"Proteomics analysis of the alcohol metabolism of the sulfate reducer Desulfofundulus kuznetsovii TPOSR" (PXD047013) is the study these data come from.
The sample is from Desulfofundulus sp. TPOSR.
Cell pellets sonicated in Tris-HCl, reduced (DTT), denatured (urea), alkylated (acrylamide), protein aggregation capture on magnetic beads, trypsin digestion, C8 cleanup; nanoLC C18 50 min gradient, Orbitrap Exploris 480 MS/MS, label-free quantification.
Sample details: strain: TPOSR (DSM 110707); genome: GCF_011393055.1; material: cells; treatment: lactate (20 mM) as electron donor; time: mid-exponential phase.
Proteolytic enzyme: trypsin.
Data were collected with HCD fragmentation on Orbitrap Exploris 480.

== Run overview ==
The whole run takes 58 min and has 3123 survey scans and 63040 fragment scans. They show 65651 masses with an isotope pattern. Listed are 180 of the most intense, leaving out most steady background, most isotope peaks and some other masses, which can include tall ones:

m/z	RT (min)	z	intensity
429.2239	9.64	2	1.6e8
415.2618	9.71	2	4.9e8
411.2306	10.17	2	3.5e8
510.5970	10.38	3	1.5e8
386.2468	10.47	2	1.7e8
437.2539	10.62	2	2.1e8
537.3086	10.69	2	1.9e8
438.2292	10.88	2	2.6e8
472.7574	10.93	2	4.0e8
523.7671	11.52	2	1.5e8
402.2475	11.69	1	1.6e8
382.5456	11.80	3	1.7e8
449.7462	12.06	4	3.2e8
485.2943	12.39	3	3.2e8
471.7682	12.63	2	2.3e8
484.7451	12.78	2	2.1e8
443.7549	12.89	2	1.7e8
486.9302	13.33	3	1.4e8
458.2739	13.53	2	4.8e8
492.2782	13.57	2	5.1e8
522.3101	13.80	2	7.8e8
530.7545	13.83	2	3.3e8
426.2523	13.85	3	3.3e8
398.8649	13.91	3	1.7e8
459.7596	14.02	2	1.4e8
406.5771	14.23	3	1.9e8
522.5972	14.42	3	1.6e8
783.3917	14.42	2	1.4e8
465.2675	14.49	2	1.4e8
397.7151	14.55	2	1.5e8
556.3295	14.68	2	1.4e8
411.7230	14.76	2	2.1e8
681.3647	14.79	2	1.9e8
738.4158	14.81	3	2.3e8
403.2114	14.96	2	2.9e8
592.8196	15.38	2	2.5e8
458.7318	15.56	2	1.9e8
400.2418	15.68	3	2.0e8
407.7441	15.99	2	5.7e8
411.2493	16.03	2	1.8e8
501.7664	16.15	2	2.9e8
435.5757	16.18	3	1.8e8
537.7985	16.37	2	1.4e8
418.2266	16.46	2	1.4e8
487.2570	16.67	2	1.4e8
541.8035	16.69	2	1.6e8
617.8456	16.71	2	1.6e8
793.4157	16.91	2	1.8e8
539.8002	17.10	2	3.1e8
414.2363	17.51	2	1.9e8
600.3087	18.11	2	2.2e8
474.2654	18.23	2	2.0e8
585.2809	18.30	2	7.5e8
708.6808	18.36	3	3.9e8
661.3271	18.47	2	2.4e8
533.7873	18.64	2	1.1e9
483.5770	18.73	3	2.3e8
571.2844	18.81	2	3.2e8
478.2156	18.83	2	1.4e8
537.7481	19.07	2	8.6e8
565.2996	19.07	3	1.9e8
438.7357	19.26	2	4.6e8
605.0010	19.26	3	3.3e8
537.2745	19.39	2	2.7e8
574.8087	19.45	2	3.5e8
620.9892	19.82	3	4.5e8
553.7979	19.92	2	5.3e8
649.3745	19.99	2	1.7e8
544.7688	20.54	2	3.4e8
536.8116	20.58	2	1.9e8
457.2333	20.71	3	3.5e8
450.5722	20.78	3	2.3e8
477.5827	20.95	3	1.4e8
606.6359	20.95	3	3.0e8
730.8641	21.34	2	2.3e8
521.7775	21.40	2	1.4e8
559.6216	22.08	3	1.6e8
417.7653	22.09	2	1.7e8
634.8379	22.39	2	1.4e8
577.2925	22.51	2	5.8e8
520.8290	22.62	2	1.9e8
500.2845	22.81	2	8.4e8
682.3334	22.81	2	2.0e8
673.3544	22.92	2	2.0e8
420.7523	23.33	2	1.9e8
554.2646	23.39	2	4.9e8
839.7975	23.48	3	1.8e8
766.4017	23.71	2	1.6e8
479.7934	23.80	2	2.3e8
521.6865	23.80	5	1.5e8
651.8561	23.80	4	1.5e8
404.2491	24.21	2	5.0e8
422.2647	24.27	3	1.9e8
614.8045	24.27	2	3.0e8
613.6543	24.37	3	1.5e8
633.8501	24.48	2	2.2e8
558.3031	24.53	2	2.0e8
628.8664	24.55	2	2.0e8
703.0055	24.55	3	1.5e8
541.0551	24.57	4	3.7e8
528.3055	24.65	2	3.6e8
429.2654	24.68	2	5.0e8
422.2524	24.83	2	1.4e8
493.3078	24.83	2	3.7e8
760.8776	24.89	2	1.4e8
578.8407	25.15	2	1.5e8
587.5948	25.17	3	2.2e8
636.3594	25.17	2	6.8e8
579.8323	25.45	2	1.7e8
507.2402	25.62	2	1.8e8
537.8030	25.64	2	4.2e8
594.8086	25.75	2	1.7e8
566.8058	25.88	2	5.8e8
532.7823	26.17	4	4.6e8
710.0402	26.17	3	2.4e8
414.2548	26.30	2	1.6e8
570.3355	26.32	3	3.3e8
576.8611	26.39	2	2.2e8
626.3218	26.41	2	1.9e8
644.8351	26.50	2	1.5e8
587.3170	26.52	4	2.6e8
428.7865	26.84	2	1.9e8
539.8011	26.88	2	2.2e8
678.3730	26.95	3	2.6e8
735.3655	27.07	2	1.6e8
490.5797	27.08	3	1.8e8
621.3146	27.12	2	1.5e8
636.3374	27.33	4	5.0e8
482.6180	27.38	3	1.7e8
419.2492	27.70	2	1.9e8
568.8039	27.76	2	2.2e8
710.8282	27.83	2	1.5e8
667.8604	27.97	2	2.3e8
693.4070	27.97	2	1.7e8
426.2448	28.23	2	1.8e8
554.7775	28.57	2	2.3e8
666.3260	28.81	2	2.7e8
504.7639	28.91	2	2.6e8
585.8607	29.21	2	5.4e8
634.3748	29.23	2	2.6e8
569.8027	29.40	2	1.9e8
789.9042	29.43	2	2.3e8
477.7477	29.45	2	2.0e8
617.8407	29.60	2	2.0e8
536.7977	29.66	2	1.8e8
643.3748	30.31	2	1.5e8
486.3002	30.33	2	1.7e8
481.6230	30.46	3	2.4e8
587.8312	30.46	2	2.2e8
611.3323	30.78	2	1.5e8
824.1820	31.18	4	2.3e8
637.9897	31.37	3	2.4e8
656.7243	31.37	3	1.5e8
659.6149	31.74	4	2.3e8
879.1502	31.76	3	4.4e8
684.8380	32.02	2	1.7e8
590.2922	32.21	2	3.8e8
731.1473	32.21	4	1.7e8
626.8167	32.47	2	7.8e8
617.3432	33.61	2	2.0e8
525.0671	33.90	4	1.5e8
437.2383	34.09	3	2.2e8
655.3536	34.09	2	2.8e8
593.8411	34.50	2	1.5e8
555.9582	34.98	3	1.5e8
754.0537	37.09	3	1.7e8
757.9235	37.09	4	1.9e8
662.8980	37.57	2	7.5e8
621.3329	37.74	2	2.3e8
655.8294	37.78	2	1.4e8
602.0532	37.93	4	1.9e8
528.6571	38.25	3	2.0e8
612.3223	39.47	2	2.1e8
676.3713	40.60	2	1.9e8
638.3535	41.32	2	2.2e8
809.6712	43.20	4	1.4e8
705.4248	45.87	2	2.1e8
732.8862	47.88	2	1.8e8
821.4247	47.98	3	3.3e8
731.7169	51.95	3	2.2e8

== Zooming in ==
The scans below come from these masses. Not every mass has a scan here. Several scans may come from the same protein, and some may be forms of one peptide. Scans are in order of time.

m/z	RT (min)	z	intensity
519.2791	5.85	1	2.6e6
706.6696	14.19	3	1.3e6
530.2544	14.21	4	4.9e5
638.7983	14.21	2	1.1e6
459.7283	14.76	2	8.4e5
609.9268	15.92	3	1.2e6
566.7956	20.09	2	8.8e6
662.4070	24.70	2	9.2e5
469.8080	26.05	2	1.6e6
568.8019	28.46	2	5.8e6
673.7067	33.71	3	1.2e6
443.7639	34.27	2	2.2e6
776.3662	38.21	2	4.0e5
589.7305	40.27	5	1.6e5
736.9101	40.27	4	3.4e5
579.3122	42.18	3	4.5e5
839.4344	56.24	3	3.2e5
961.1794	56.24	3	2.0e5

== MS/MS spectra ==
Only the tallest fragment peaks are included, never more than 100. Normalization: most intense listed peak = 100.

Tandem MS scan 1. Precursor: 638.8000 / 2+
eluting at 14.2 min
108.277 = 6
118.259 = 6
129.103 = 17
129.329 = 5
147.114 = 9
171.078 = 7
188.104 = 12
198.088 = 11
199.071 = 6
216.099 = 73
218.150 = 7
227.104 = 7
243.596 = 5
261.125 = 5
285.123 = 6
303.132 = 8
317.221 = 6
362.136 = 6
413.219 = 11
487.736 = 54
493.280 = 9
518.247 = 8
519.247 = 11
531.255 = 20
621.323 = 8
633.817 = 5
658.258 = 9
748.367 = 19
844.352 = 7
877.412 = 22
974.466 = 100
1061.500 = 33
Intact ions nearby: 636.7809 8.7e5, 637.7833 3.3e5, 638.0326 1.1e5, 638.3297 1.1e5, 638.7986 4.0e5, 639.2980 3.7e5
Best candidate: NTSPEECAQVAK
How sure: very strong, 99%
Lower-ranked matches: n/a
Fragment matches: y1-H2O = 129.103, y1 = 147.114, a2 = 188.104, b2-H2O = 198.088, b2-NH3 = 199.071, b2 = 216.099, y2 = 218.150, internal-PE = 227.104, b3-H2O = 285.123, b3 = 303.132, y3 = 317.221, y9++ = 487.736, y10++ = 531.255, y7 = 748.367, y8 = 877.412, y9 = 974.466, y10 = 1061.500

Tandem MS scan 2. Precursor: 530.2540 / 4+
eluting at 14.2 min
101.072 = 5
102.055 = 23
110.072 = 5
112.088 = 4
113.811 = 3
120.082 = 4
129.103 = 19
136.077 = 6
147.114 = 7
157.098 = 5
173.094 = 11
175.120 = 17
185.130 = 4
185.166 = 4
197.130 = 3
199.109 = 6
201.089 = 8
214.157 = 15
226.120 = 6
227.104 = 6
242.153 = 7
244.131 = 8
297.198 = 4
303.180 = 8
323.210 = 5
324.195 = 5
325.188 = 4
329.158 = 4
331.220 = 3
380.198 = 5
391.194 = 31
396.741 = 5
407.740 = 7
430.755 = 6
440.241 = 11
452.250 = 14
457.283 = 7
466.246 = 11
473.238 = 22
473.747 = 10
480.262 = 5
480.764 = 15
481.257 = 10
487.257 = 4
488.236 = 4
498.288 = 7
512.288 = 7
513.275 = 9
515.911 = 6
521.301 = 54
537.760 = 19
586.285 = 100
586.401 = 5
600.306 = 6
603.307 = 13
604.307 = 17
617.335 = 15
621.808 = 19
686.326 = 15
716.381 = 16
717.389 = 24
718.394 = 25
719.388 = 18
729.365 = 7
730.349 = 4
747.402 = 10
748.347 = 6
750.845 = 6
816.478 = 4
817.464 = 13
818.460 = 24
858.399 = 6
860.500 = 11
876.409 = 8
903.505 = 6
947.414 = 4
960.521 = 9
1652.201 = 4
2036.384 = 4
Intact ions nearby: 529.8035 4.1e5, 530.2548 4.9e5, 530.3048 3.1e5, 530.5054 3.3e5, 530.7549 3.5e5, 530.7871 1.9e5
Best candidate: EAKSTTEEAPEWGNQERR
How sure: very strong, 99%
Lower-ranked matches: n/a
Fragment matches: Q immonium = 101.072, a1 = 102.055, R-NH3 immonium = 112.088, a2 = 173.094, y1 = 175.120, b2 = 201.089, y2 = 331.220, y6++ = 380.198, y9+++ = 391.194, y7++ = 473.238, y8++ = 537.760, y9++ = 586.285, b6-H2O = 600.306, y10++ = 621.808, y11++ = 686.326, y12++ = 750.845

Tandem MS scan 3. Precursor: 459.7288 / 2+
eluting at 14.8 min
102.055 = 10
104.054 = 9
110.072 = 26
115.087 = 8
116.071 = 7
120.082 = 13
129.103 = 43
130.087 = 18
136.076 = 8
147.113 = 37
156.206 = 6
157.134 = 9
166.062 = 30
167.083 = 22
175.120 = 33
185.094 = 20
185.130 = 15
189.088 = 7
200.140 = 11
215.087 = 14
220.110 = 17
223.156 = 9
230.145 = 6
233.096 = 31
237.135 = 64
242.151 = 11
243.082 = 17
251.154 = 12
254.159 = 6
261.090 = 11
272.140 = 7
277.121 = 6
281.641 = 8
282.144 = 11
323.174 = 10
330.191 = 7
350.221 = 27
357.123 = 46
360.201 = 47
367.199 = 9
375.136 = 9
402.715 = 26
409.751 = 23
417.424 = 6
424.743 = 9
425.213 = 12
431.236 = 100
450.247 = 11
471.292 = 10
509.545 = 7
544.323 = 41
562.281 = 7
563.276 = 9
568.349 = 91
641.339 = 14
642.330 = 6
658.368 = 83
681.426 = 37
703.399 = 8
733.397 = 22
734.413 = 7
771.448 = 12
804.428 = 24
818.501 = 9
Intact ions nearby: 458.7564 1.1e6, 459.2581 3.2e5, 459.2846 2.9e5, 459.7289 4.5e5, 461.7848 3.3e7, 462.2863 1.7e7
Best candidate: EMNLAANR
How sure: very strong, 99%
Lower-ranked matches: n/a
Fragment matches: a1 = 102.055, M immonium = 104.054, y1 = 175.120, a2 = 233.096, b2-H2O = 243.082, b2 = 261.090, y2-NH3 = 272.140, b3-H2O = 357.123, y3 = 360.201, b3 = 375.136, y4 = 431.236, y5 = 544.323, y6-NH3 = 641.339, y6 = 658.368

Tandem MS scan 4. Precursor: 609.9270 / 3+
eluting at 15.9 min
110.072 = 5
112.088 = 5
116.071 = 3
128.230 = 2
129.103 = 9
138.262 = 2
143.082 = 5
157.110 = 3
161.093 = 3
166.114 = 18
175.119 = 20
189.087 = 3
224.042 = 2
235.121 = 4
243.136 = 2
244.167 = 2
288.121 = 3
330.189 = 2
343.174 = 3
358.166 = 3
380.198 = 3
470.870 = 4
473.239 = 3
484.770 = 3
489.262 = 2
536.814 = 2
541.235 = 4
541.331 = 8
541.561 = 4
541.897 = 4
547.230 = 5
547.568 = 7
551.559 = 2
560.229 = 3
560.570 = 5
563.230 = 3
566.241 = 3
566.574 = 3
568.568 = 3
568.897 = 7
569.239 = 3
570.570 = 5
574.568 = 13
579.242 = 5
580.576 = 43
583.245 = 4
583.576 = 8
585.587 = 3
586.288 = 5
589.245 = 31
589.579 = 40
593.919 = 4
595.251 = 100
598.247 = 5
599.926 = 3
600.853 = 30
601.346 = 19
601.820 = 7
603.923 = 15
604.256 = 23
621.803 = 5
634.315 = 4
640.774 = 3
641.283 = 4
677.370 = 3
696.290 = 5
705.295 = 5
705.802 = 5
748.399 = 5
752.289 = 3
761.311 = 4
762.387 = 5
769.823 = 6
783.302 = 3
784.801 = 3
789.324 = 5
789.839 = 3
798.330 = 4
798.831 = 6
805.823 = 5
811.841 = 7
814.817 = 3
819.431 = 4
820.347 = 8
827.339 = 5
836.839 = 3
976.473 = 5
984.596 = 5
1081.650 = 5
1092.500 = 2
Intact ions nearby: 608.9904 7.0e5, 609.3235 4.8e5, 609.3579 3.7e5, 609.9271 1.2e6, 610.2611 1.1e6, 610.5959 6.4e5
Compared with scan 2, the neutral mass is about 290.23 Da lighter. The peaks in common include that scan's y1, y6++, y7++, y9++ and y10++.
Best candidate: STTEEAPEWGNQERR + a calcium ion in place of two protons (+37.947 Da) (site open)
How sure: strong, 90%
Lower-ranked matches: n/a
Fragment matches: R-NH3 immonium = 112.088, y1-H2O = 157.110, a2 = 161.093, y2++ = 166.114, y1 = 175.119, b2 = 189.087, y5-NH3++ = 343.174, y6++ = 380.198, y7++ = 473.239, y13+++ = 547.230, y13+++ 13C = 547.568, y9++ = 586.288, precursor-H2O+++ = 603.923, precursor-NH3+++ = 604.256, y10++ = 621.803, y11-H2O++ = 696.290, y11++ = 705.295, y11++ 13C = 705.802, y12-NH3++ = 761.311, y12++ = 769.823, y13-NH3++ = 811.841, y13++ = 820.347, b14++ = 827.339

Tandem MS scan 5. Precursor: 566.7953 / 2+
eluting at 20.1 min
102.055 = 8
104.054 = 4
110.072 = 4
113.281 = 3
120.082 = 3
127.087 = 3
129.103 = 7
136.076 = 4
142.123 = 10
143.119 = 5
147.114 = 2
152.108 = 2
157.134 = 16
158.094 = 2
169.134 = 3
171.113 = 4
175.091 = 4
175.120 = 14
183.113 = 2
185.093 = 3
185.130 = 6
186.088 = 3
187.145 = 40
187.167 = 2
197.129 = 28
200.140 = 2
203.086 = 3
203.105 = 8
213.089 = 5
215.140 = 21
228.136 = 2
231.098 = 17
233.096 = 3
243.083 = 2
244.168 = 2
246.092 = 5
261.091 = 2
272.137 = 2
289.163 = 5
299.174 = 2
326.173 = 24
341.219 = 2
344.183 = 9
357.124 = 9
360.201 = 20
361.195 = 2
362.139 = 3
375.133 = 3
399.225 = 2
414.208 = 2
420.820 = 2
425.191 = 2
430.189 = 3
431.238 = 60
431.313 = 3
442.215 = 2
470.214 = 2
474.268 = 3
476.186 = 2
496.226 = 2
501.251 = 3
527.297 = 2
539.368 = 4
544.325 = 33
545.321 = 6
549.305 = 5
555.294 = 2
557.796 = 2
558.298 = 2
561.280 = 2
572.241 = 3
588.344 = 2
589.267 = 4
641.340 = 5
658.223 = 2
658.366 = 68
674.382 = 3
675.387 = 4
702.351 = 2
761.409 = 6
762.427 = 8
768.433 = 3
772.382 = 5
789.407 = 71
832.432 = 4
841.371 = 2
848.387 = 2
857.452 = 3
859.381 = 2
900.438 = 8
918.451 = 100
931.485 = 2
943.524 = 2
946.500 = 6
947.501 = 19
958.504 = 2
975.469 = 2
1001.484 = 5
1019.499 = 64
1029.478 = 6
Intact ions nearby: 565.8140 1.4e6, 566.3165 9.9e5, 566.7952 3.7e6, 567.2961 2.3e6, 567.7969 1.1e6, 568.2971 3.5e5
Compared with scan 3, this peptide measures about 214.13 Da heavier. Shared peaks include scan 3's y1, y3, y4, y5 and y6. Shifted by that mass: that scan's b3 to 589.267 (b5 here).
Best candidate: ITEMNLAANR
How sure: very strong, 99%
Lower-ranked matches: n/a
Fragment matches: E immonium = 102.055, M immonium = 104.054, internal-LA-CO = 157.134, y1-NH3 = 158.094, y1 = 175.120, internal-LA = 185.130, internal-AN = 186.088, a2 = 187.145, b2-H2O = 197.129, internal-NL-CO = 200.140, internal-TE-CO = 203.105, internal-TE-H2O = 213.089, b2 = 215.140, internal-NL = 228.136, internal-TE = 231.098, internal-EM-CO = 233.096, internal-EM-H2O = 243.083, internal-MN = 246.092, internal-EM = 261.091, y2-NH3 = 272.137, y2 = 289.163, internal-NLA = 299.174, b3-H2O = 326.173, b3 = 344.183, internal-EMN-H2O = 357.124, y3 = 360.201, internal-TEM = 362.139, internal-EMN = 375.133, y4-NH3 = 414.208, y4 = 431.238, internal-TEMN = 476.186, y9-H2O++ = 501.251, y5-NH3 = 527.297, y5 = 544.325, b5-NH3 = 572.241, b5 = 589.267, y6-NH3 = 641.340, y6 = 658.366, b6 = 702.351, y7-NH3 = 772.382, y7 = 789.407, y8-H2O = 900.438, y8 = 918.451, y9-H2O = 1001.484, y9 = 1019.499

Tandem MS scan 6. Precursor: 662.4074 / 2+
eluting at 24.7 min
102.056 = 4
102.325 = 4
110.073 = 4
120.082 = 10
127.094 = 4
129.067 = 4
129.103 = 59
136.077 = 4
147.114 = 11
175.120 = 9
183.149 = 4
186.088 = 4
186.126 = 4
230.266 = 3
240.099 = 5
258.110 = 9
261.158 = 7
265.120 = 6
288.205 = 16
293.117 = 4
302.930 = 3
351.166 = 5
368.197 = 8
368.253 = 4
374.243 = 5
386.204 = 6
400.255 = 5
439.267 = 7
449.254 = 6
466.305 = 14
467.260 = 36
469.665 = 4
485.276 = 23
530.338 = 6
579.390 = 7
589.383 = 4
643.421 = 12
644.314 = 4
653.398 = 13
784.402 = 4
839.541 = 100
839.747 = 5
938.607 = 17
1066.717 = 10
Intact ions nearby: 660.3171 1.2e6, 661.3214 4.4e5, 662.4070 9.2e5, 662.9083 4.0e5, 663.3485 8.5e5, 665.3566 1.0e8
Best candidate: EQKVPVLGVINK
How sure: very strong, 99%
Lower-ranked matches: n/a
Fragment matches: a1 = 102.056, y1-H2O = 129.103, y1 = 147.114, b2-H2O = 240.099, b2 = 258.110, y2 = 261.158, b3-H2O = 368.197, y3 = 374.243, b3 = 386.204, internal-PVLGV = 466.305, b4-H2O = 467.260, b4 = 485.276, y5 = 530.338, internal-PVLGVI = 579.390, y6 = 643.421, precursor-H2O++ = 653.398, y8 = 839.541, y9 = 938.607, y10 = 1066.717

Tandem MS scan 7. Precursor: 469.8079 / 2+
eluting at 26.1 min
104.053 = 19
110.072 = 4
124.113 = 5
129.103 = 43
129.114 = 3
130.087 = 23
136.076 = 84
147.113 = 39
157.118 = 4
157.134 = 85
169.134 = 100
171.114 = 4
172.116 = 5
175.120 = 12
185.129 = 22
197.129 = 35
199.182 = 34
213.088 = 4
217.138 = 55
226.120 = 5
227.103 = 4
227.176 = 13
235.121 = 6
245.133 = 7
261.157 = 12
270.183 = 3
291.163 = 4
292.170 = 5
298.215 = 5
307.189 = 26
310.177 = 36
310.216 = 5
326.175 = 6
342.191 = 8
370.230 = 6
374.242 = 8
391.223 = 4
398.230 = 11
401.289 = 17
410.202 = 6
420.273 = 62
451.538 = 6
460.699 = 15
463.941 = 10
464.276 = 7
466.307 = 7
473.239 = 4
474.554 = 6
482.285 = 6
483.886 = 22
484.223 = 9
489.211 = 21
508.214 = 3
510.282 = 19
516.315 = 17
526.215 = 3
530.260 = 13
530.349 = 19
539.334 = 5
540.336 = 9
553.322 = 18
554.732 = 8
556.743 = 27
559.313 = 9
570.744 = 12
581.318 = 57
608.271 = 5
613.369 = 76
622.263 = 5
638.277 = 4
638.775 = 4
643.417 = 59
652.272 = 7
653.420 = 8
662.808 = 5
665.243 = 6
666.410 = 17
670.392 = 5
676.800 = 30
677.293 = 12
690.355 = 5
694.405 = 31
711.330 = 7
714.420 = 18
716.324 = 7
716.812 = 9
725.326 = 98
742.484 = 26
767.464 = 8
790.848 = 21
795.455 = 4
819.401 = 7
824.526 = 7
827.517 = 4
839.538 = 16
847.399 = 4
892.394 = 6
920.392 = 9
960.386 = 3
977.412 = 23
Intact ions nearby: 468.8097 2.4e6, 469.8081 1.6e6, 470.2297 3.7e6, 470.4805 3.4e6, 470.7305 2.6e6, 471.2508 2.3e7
Relative to scan 6, the neutral mass is about 385.20 Da lighter. The peaks in common include that scan's y1, y2, y3, y6 and y8.
Best candidate: VPVLGVINK
How sure: very strong, 99%
Lower-ranked matches: n/a
Fragment matches: y1-H2O = 129.103, y1-NH3 = 130.087, y1 = 147.113, a2 = 169.134, b2 = 197.129, y2 = 261.157, internal-VLG = 270.183, internal-PVL = 310.216, y3 = 374.242, y8++ = 420.273, b5 = 466.307, y6 = 643.417, y7 = 742.484, y8 = 839.538
Looks chimeric with: RQGPAALTPDLLR, 3+, precursor 469.94. Ions: y1 = 175.120, b3 = 342.191, y3 = 401.289, b5 = 510.282, y4 = 516.315, b6 = 581.318, y5 = 613.369, b7 = 694.405, y6 = 714.420, b8 = 795.455

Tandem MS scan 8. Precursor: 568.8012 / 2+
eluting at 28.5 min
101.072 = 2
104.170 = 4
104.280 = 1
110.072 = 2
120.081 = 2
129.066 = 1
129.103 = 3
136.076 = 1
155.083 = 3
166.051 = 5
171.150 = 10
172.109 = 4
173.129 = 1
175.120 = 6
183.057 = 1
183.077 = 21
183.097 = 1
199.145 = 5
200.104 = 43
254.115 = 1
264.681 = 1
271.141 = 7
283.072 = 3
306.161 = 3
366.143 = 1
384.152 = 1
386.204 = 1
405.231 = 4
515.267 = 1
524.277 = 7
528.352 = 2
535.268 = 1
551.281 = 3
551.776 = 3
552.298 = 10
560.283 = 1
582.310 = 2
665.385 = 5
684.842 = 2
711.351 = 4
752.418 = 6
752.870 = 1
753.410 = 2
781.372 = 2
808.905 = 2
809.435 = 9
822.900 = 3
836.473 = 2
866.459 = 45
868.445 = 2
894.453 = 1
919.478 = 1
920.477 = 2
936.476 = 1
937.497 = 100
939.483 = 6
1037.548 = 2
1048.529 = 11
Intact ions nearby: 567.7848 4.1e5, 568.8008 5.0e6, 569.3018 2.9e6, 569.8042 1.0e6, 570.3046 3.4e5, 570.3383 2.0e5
Best candidate: AQAGGSLFVMR
How sure: very strong, 99%
Lower-ranked matches: n/a
Fragment matches: Q immonium = 101.072, F immonium = 120.081, internal-AG = 129.066, a2 = 172.109, y1 = 175.120, b2-NH3 = 183.077, b2 = 200.104, b3-NH3 = 254.115, b3 = 271.141, y2 = 306.161, y3 = 405.231, y10-H2O++ = 524.277, y4-NH3 = 535.268, y4 = 552.298, precursor-NH3++ = 560.283, y5 = 665.385, y6 = 752.418, y7 = 809.435, y8 = 866.459, y9-H2O = 919.478, y9-NH3 = 920.477, y9 = 937.497, y10-NH3 = 1048.529

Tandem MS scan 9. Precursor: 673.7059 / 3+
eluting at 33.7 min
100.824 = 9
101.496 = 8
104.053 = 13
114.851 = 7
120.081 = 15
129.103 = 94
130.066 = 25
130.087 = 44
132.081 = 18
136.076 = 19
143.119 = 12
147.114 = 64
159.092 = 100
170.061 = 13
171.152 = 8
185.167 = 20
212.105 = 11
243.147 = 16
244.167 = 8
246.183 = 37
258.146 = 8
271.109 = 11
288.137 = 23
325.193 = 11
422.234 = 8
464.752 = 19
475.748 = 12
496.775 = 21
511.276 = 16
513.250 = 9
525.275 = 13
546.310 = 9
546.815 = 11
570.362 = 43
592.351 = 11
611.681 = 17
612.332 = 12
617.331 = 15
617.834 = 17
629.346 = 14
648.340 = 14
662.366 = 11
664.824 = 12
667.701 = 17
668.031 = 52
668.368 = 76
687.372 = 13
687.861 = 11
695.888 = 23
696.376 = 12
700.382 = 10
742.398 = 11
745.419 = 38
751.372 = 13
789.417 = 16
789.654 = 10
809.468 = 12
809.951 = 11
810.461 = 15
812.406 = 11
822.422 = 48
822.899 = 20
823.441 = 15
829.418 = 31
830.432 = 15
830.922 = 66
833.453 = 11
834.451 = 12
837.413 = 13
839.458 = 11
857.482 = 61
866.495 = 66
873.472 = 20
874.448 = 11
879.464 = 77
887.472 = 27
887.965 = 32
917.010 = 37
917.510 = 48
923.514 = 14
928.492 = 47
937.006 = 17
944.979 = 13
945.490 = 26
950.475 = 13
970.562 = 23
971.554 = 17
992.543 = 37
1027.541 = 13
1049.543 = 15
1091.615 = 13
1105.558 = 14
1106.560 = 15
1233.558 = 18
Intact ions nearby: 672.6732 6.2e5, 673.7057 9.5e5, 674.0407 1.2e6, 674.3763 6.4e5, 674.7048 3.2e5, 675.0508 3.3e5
Best candidate: WTNKVAEVVLGTEPNIVK with a sodium ion in place of a proton (+21.982 Da); the site is not settled
How sure: strong, 90%
Lower-ranked matches: n/a
Fragment matches: y1-H2O = 129.103, y1-NH3 = 130.087, y1 = 147.114, W immonium = 159.092, internal-PN = 212.105, internal-NK = 243.147, y2 = 246.183, b2 = 288.137, b8++ = 464.752, y9++ = 496.775, b4-NH3 = 513.250, y10++ = 546.310, y10++ 13C = 546.815, y5 = 570.362, y17+++ = 611.681, b5 = 629.346, precursor-H2O+++ = 667.701, precursor-NH3+++ = 668.031, precursor-NH3+++ 13C = 668.368, y13-NH3++ = 687.372, y13++ = 695.888, b6 = 700.382, y14++ = 745.419, y15++ = 809.468, b7-NH3 = 812.406, b7 = 829.418, b15++ = 830.922, y16-H2O++ = 857.482, y16++ = 866.495, y8 = 879.464, b16++ = 887.472, y17++ = 917.010, y17++ 13C = 917.510, b8 = 928.492, b17++ = 937.006, y9 = 992.543, y10 = 1091.615

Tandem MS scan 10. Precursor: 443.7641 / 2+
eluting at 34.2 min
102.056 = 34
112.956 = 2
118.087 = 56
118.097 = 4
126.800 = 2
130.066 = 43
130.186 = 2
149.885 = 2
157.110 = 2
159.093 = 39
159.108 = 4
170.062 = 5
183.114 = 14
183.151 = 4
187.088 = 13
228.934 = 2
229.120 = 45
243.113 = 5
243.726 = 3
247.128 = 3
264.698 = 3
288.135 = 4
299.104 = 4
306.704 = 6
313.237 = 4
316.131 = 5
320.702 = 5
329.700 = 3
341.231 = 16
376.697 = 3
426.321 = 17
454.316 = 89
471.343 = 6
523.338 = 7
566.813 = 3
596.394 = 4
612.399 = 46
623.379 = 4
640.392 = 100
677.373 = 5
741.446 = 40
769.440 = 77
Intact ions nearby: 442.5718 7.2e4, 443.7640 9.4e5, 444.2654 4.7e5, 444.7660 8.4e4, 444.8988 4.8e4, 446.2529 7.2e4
Best candidate: RAILWEV
How sure: strong, 90%
Lower-ranked matches: n/a
Fragment matches: E immonium = 102.056, y1 = 118.087, W immonium = 159.093, y2-H2O = 229.120, y2 = 247.128, internal-WE-CO = 288.135, a3 = 313.237, internal-WE = 316.131, b5++ = 320.702, b3 = 341.231, a4 = 426.321, b4 = 454.316, a5 = 612.399, b5 = 640.392, a6 = 741.446, b6 = 769.440

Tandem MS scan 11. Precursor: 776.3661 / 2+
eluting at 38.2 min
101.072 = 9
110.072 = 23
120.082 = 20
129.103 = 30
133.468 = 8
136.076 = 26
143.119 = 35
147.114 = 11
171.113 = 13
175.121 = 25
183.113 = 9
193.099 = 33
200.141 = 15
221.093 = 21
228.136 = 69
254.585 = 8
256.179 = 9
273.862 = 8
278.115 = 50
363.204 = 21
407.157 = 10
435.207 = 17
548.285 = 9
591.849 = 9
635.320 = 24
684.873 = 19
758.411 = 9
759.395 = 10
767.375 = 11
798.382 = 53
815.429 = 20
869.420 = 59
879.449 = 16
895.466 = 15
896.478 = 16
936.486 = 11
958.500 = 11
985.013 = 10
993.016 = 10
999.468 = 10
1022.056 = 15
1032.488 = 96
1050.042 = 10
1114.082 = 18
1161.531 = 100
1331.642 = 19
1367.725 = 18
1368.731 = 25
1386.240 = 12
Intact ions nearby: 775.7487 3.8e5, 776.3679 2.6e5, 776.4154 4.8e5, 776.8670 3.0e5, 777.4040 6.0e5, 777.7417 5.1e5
Best candidate: GYGIEYAYSIMER
How sure: very strong, 99%
Lower-ranked matches: n/a
Fragment matches: Y immonium = 136.076, internal-GI-CO = 143.119, internal-GI = 171.113, y1 = 175.121, a2 = 193.099, b2 = 221.093, b3 = 278.115, y3 = 435.207, y4 = 548.285, y5 = 635.320, precursor-H2O++ = 767.375, y6 = 798.382, y7 = 869.420, y8 = 1032.488, y9 = 1161.531, y11 = 1331.642

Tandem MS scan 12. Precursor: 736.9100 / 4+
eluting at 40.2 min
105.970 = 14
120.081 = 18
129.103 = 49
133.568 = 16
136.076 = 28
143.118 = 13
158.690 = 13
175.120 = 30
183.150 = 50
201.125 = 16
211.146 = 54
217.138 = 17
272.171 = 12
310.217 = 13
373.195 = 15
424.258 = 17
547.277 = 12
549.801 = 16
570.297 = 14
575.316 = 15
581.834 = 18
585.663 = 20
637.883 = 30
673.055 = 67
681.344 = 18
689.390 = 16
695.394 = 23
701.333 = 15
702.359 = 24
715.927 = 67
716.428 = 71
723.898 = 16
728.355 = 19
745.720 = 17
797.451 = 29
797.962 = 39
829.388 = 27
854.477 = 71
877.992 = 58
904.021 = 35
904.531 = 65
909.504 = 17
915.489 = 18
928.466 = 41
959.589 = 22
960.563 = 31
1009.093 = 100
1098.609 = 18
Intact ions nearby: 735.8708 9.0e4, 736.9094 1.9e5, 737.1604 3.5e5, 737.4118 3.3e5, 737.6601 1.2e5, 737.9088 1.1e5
Best candidate: IMQAQEAGVPIVNYGVLMAHIHGVLKR
How sure: strong, 90%
Lower-ranked matches: n/a
Fragment matches: Y immonium = 136.076, y1 = 175.120, internal-PI-CO = 183.150, internal-PI = 211.146, a2 = 217.138, internal-VPI = 310.217, b3 = 373.195, internal-PIVN = 424.258, y11++ = 637.883, y18+++ = 673.055, b6 = 701.333, y13++ = 715.927, y13++ 13C = 716.428, y14++ = 797.451, b8 = 829.388, y15++ = 854.477, y16++ = 904.021, y16++ 13C = 904.531, b9 = 928.466, y8 = 959.589, y17++ = 960.563, y18++ = 1009.093

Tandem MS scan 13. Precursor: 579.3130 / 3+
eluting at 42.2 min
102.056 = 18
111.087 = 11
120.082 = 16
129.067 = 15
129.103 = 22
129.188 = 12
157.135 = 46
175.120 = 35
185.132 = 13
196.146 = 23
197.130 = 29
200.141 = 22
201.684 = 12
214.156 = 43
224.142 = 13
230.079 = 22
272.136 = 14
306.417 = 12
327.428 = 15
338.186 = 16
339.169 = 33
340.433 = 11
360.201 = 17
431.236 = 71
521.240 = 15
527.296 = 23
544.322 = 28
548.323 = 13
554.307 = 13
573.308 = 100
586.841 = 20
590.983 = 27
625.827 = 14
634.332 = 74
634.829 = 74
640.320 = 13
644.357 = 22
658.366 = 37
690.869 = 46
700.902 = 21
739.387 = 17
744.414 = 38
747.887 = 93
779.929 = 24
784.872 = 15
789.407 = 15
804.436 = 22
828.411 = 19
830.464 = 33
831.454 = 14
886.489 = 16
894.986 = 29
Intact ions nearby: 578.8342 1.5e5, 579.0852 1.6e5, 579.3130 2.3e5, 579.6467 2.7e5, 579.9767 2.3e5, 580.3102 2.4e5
Relative to scan 5, this peptide measures about 603.34 Da heavier. The peaks in common include that scan's y1, y3, y4, y5, y6 and y7.
Best candidate: QLNILITEMNLAANR with a sodium ion in place of a proton (+21.982 Da); the site is not settled
How sure: strong, 90%
Lower-ranked matches: n/a
Fragment matches: y1 = 175.120, a2 = 214.156, b2-H2O = 224.142, y2-NH3 = 272.136, b3-H2O = 338.186, b3-NH3 = 339.169, y3 = 360.201, y4 = 431.236, y9++ = 521.240, y5-NH3 = 527.296, y5 = 544.322, precursor-H2O+++ = 573.308, y11++ = 634.332, y11++ 13C = 634.829, y6 = 658.366, y12++ = 690.869, y13-NH3++ = 739.387, y13++ = 747.887, y7 = 789.407, y14++ = 804.436

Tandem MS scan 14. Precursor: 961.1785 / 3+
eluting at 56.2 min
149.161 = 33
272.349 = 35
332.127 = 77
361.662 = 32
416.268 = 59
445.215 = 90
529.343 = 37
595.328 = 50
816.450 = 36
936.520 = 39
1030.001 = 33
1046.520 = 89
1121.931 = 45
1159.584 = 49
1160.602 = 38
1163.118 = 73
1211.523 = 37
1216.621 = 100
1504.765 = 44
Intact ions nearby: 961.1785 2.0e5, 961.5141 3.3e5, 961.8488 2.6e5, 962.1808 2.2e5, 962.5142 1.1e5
Best candidate: AMELLPLGPVMIIDTAGLDDTGELGALR
How sure: strong, 90%
Lower-ranked matches: n/a
Fragment matches: b3 = 332.127, y4 = 416.268, b4 = 445.215, y5 = 529.343, internal-PLGPVM = 595.328, y8 = 816.450, y10 = 1046.520, y11 = 1159.584, y12 = 1216.621

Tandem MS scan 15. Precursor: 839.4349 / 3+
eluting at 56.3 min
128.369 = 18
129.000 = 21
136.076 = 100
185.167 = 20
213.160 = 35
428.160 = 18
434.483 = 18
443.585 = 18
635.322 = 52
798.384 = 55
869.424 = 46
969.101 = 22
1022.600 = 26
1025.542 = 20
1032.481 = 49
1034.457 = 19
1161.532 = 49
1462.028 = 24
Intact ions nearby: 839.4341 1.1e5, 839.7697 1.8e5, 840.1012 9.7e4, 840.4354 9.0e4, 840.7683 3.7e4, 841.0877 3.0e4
Relative to scan 11, the neutral mass is about 964.57 Da heavier. Shared peaks include that scan's y5, y6, y7, y8 and y9.
Best candidate: IVIDPSVGALGYGIEYAYSIMER
How sure: strong, 90%
Lower-ranked matches: n/a
Fragment matches: Y immonium = 136.076, a2 = 185.167, b2 = 213.160, y5 = 635.322, y6 = 798.384, y7 = 869.424, b11 = 1022.600, y8 = 1032.481, y9 = 1161.532

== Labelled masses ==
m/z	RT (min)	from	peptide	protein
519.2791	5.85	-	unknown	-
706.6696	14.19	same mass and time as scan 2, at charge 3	EAKSTTEEAPEWGNQERR	CO-methylating acetyl-CoA synthase corrinoid iron-sulfur protein small subunit /acetyl-CoA decarbonylase/synthase delta subunit (A0A1M6DMW6)
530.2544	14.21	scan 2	EAKSTTEEAPEWGNQERR	CO-methylating acetyl-CoA synthase corrinoid iron-sulfur protein small subunit /acetyl-CoA decarbonylase/synthase delta subunit (A0A1M6DMW6)
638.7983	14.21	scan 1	NTSPEECAQVAK	CO-methylating acetyl-CoA synthase corrinoid iron-sulfur protein small subunit /acetyl-CoA decarbonylase/synthase delta subunit (A0A1M6DMW6)
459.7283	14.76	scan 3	EMNLAANR	CO-methylating acetyl-CoA synthase corrinoid iron-sulfur protein small subunit /acetyl-CoA decarbonylase/synthase delta subunit (A0A1M6DMW6)
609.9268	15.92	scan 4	STTEEAPEWGNQERR with a calcium ion in place of two protons (+37.947 Da); the site is not settled	CO-methylating acetyl-CoA synthase corrinoid iron-sulfur protein small subunit /acetyl-CoA decarbonylase/synthase delta subunit (A0A1M6DMW6)
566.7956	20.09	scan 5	ITEMNLAANR	CO-methylating acetyl-CoA synthase corrinoid iron-sulfur protein small subunit /acetyl-CoA decarbonylase/synthase delta subunit (A0A1M6DMW6)
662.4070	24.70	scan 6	EQKVPVLGVINK	Iron-only hydrogenase maturation protein HydF (A0A1M6ENH9)
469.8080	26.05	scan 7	VPVLGVINK	Iron-only hydrogenase maturation protein HydF (A0A1M6ENH9)
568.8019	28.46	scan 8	AQAGGSLFVMR	CO-methylating acetyl-CoA synthase corrinoid iron-sulfur protein small subunit /acetyl-CoA decarbonylase/synthase delta subunit (A0A1M6DMW6)
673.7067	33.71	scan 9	WTNKVAEVVLGTEPNIVK + a sodium ion in place of a proton (+21.982 Da) (site open)	CO-methylating acetyl-CoA synthase corrinoid iron-sulfur protein small subunit /acetyl-CoA decarbonylase/synthase delta subunit (A0A1M6DMW6)
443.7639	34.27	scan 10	RAILWEV	CO-methylating acetyl-CoA synthase corrinoid iron-sulfur protein small subunit /acetyl-CoA decarbonylase/synthase delta subunit (A0A1M6DMW6)
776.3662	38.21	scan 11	GYGIEYAYSIMER	CO-methylating acetyl-CoA synthase corrinoid iron-sulfur protein small subunit /acetyl-CoA decarbonylase/synthase delta subunit (A0A1M6DMW6)
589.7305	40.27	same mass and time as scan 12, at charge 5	IMQAQEAGVPIVNYGVLMAHIHGVLKR	Iron-only hydrogenase maturation protein HydF (A0A1M6ENH9)
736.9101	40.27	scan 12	IMQAQEAGVPIVNYGVLMAHIHGVLKR	Iron-only hydrogenase maturation protein HydF (A0A1M6ENH9)
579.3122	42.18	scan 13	QLNILITEMNLAANR plus a sodium ion in place of a proton (+21.982 Da), site not determined	CO-methylating acetyl-CoA synthase corrinoid iron-sulfur protein small subunit /acetyl-CoA decarbonylase/synthase delta subunit (A0A1M6DMW6)
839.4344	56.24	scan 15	IVIDPSVGALGYGIEYAYSIMER	a variant or close relative of CO-methylating acetyl-CoA synthase corrinoid iron-sulfur protein small subunit /acetyl-CoA decarbonylase/synthase delta subunit (A0A1M6DMW6)
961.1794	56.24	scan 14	AMELLPLGPVMIIDTAGLDDTGELGALR	Iron-only hydrogenase maturation protein HydF (A0A1M6ENH9)

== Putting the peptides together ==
- Scans 1, 2, 3, 4, 5, 8, 9, 10, 11, 13 and 15: 11 peptides of CO-methylating acetyl-CoA synthase corrinoid iron-sulfur protein small subunit /acetyl-CoA decarbonylase/synthase delta subunit (SAMN02745219_00977, A0A1M6DMW6, Desulfofundulus thermosubterraneus) or of its close relatives.
- Scans 6, 7, 12 and 14: 4 peptides of Iron-only hydrogenase maturation protein HydF (SAMN02745219_01261, A0A1M6ENH9, Desulfofundulus thermosubterraneus). These scans cover residues 53-80, 117-128 and 368-394 of its 426 residues.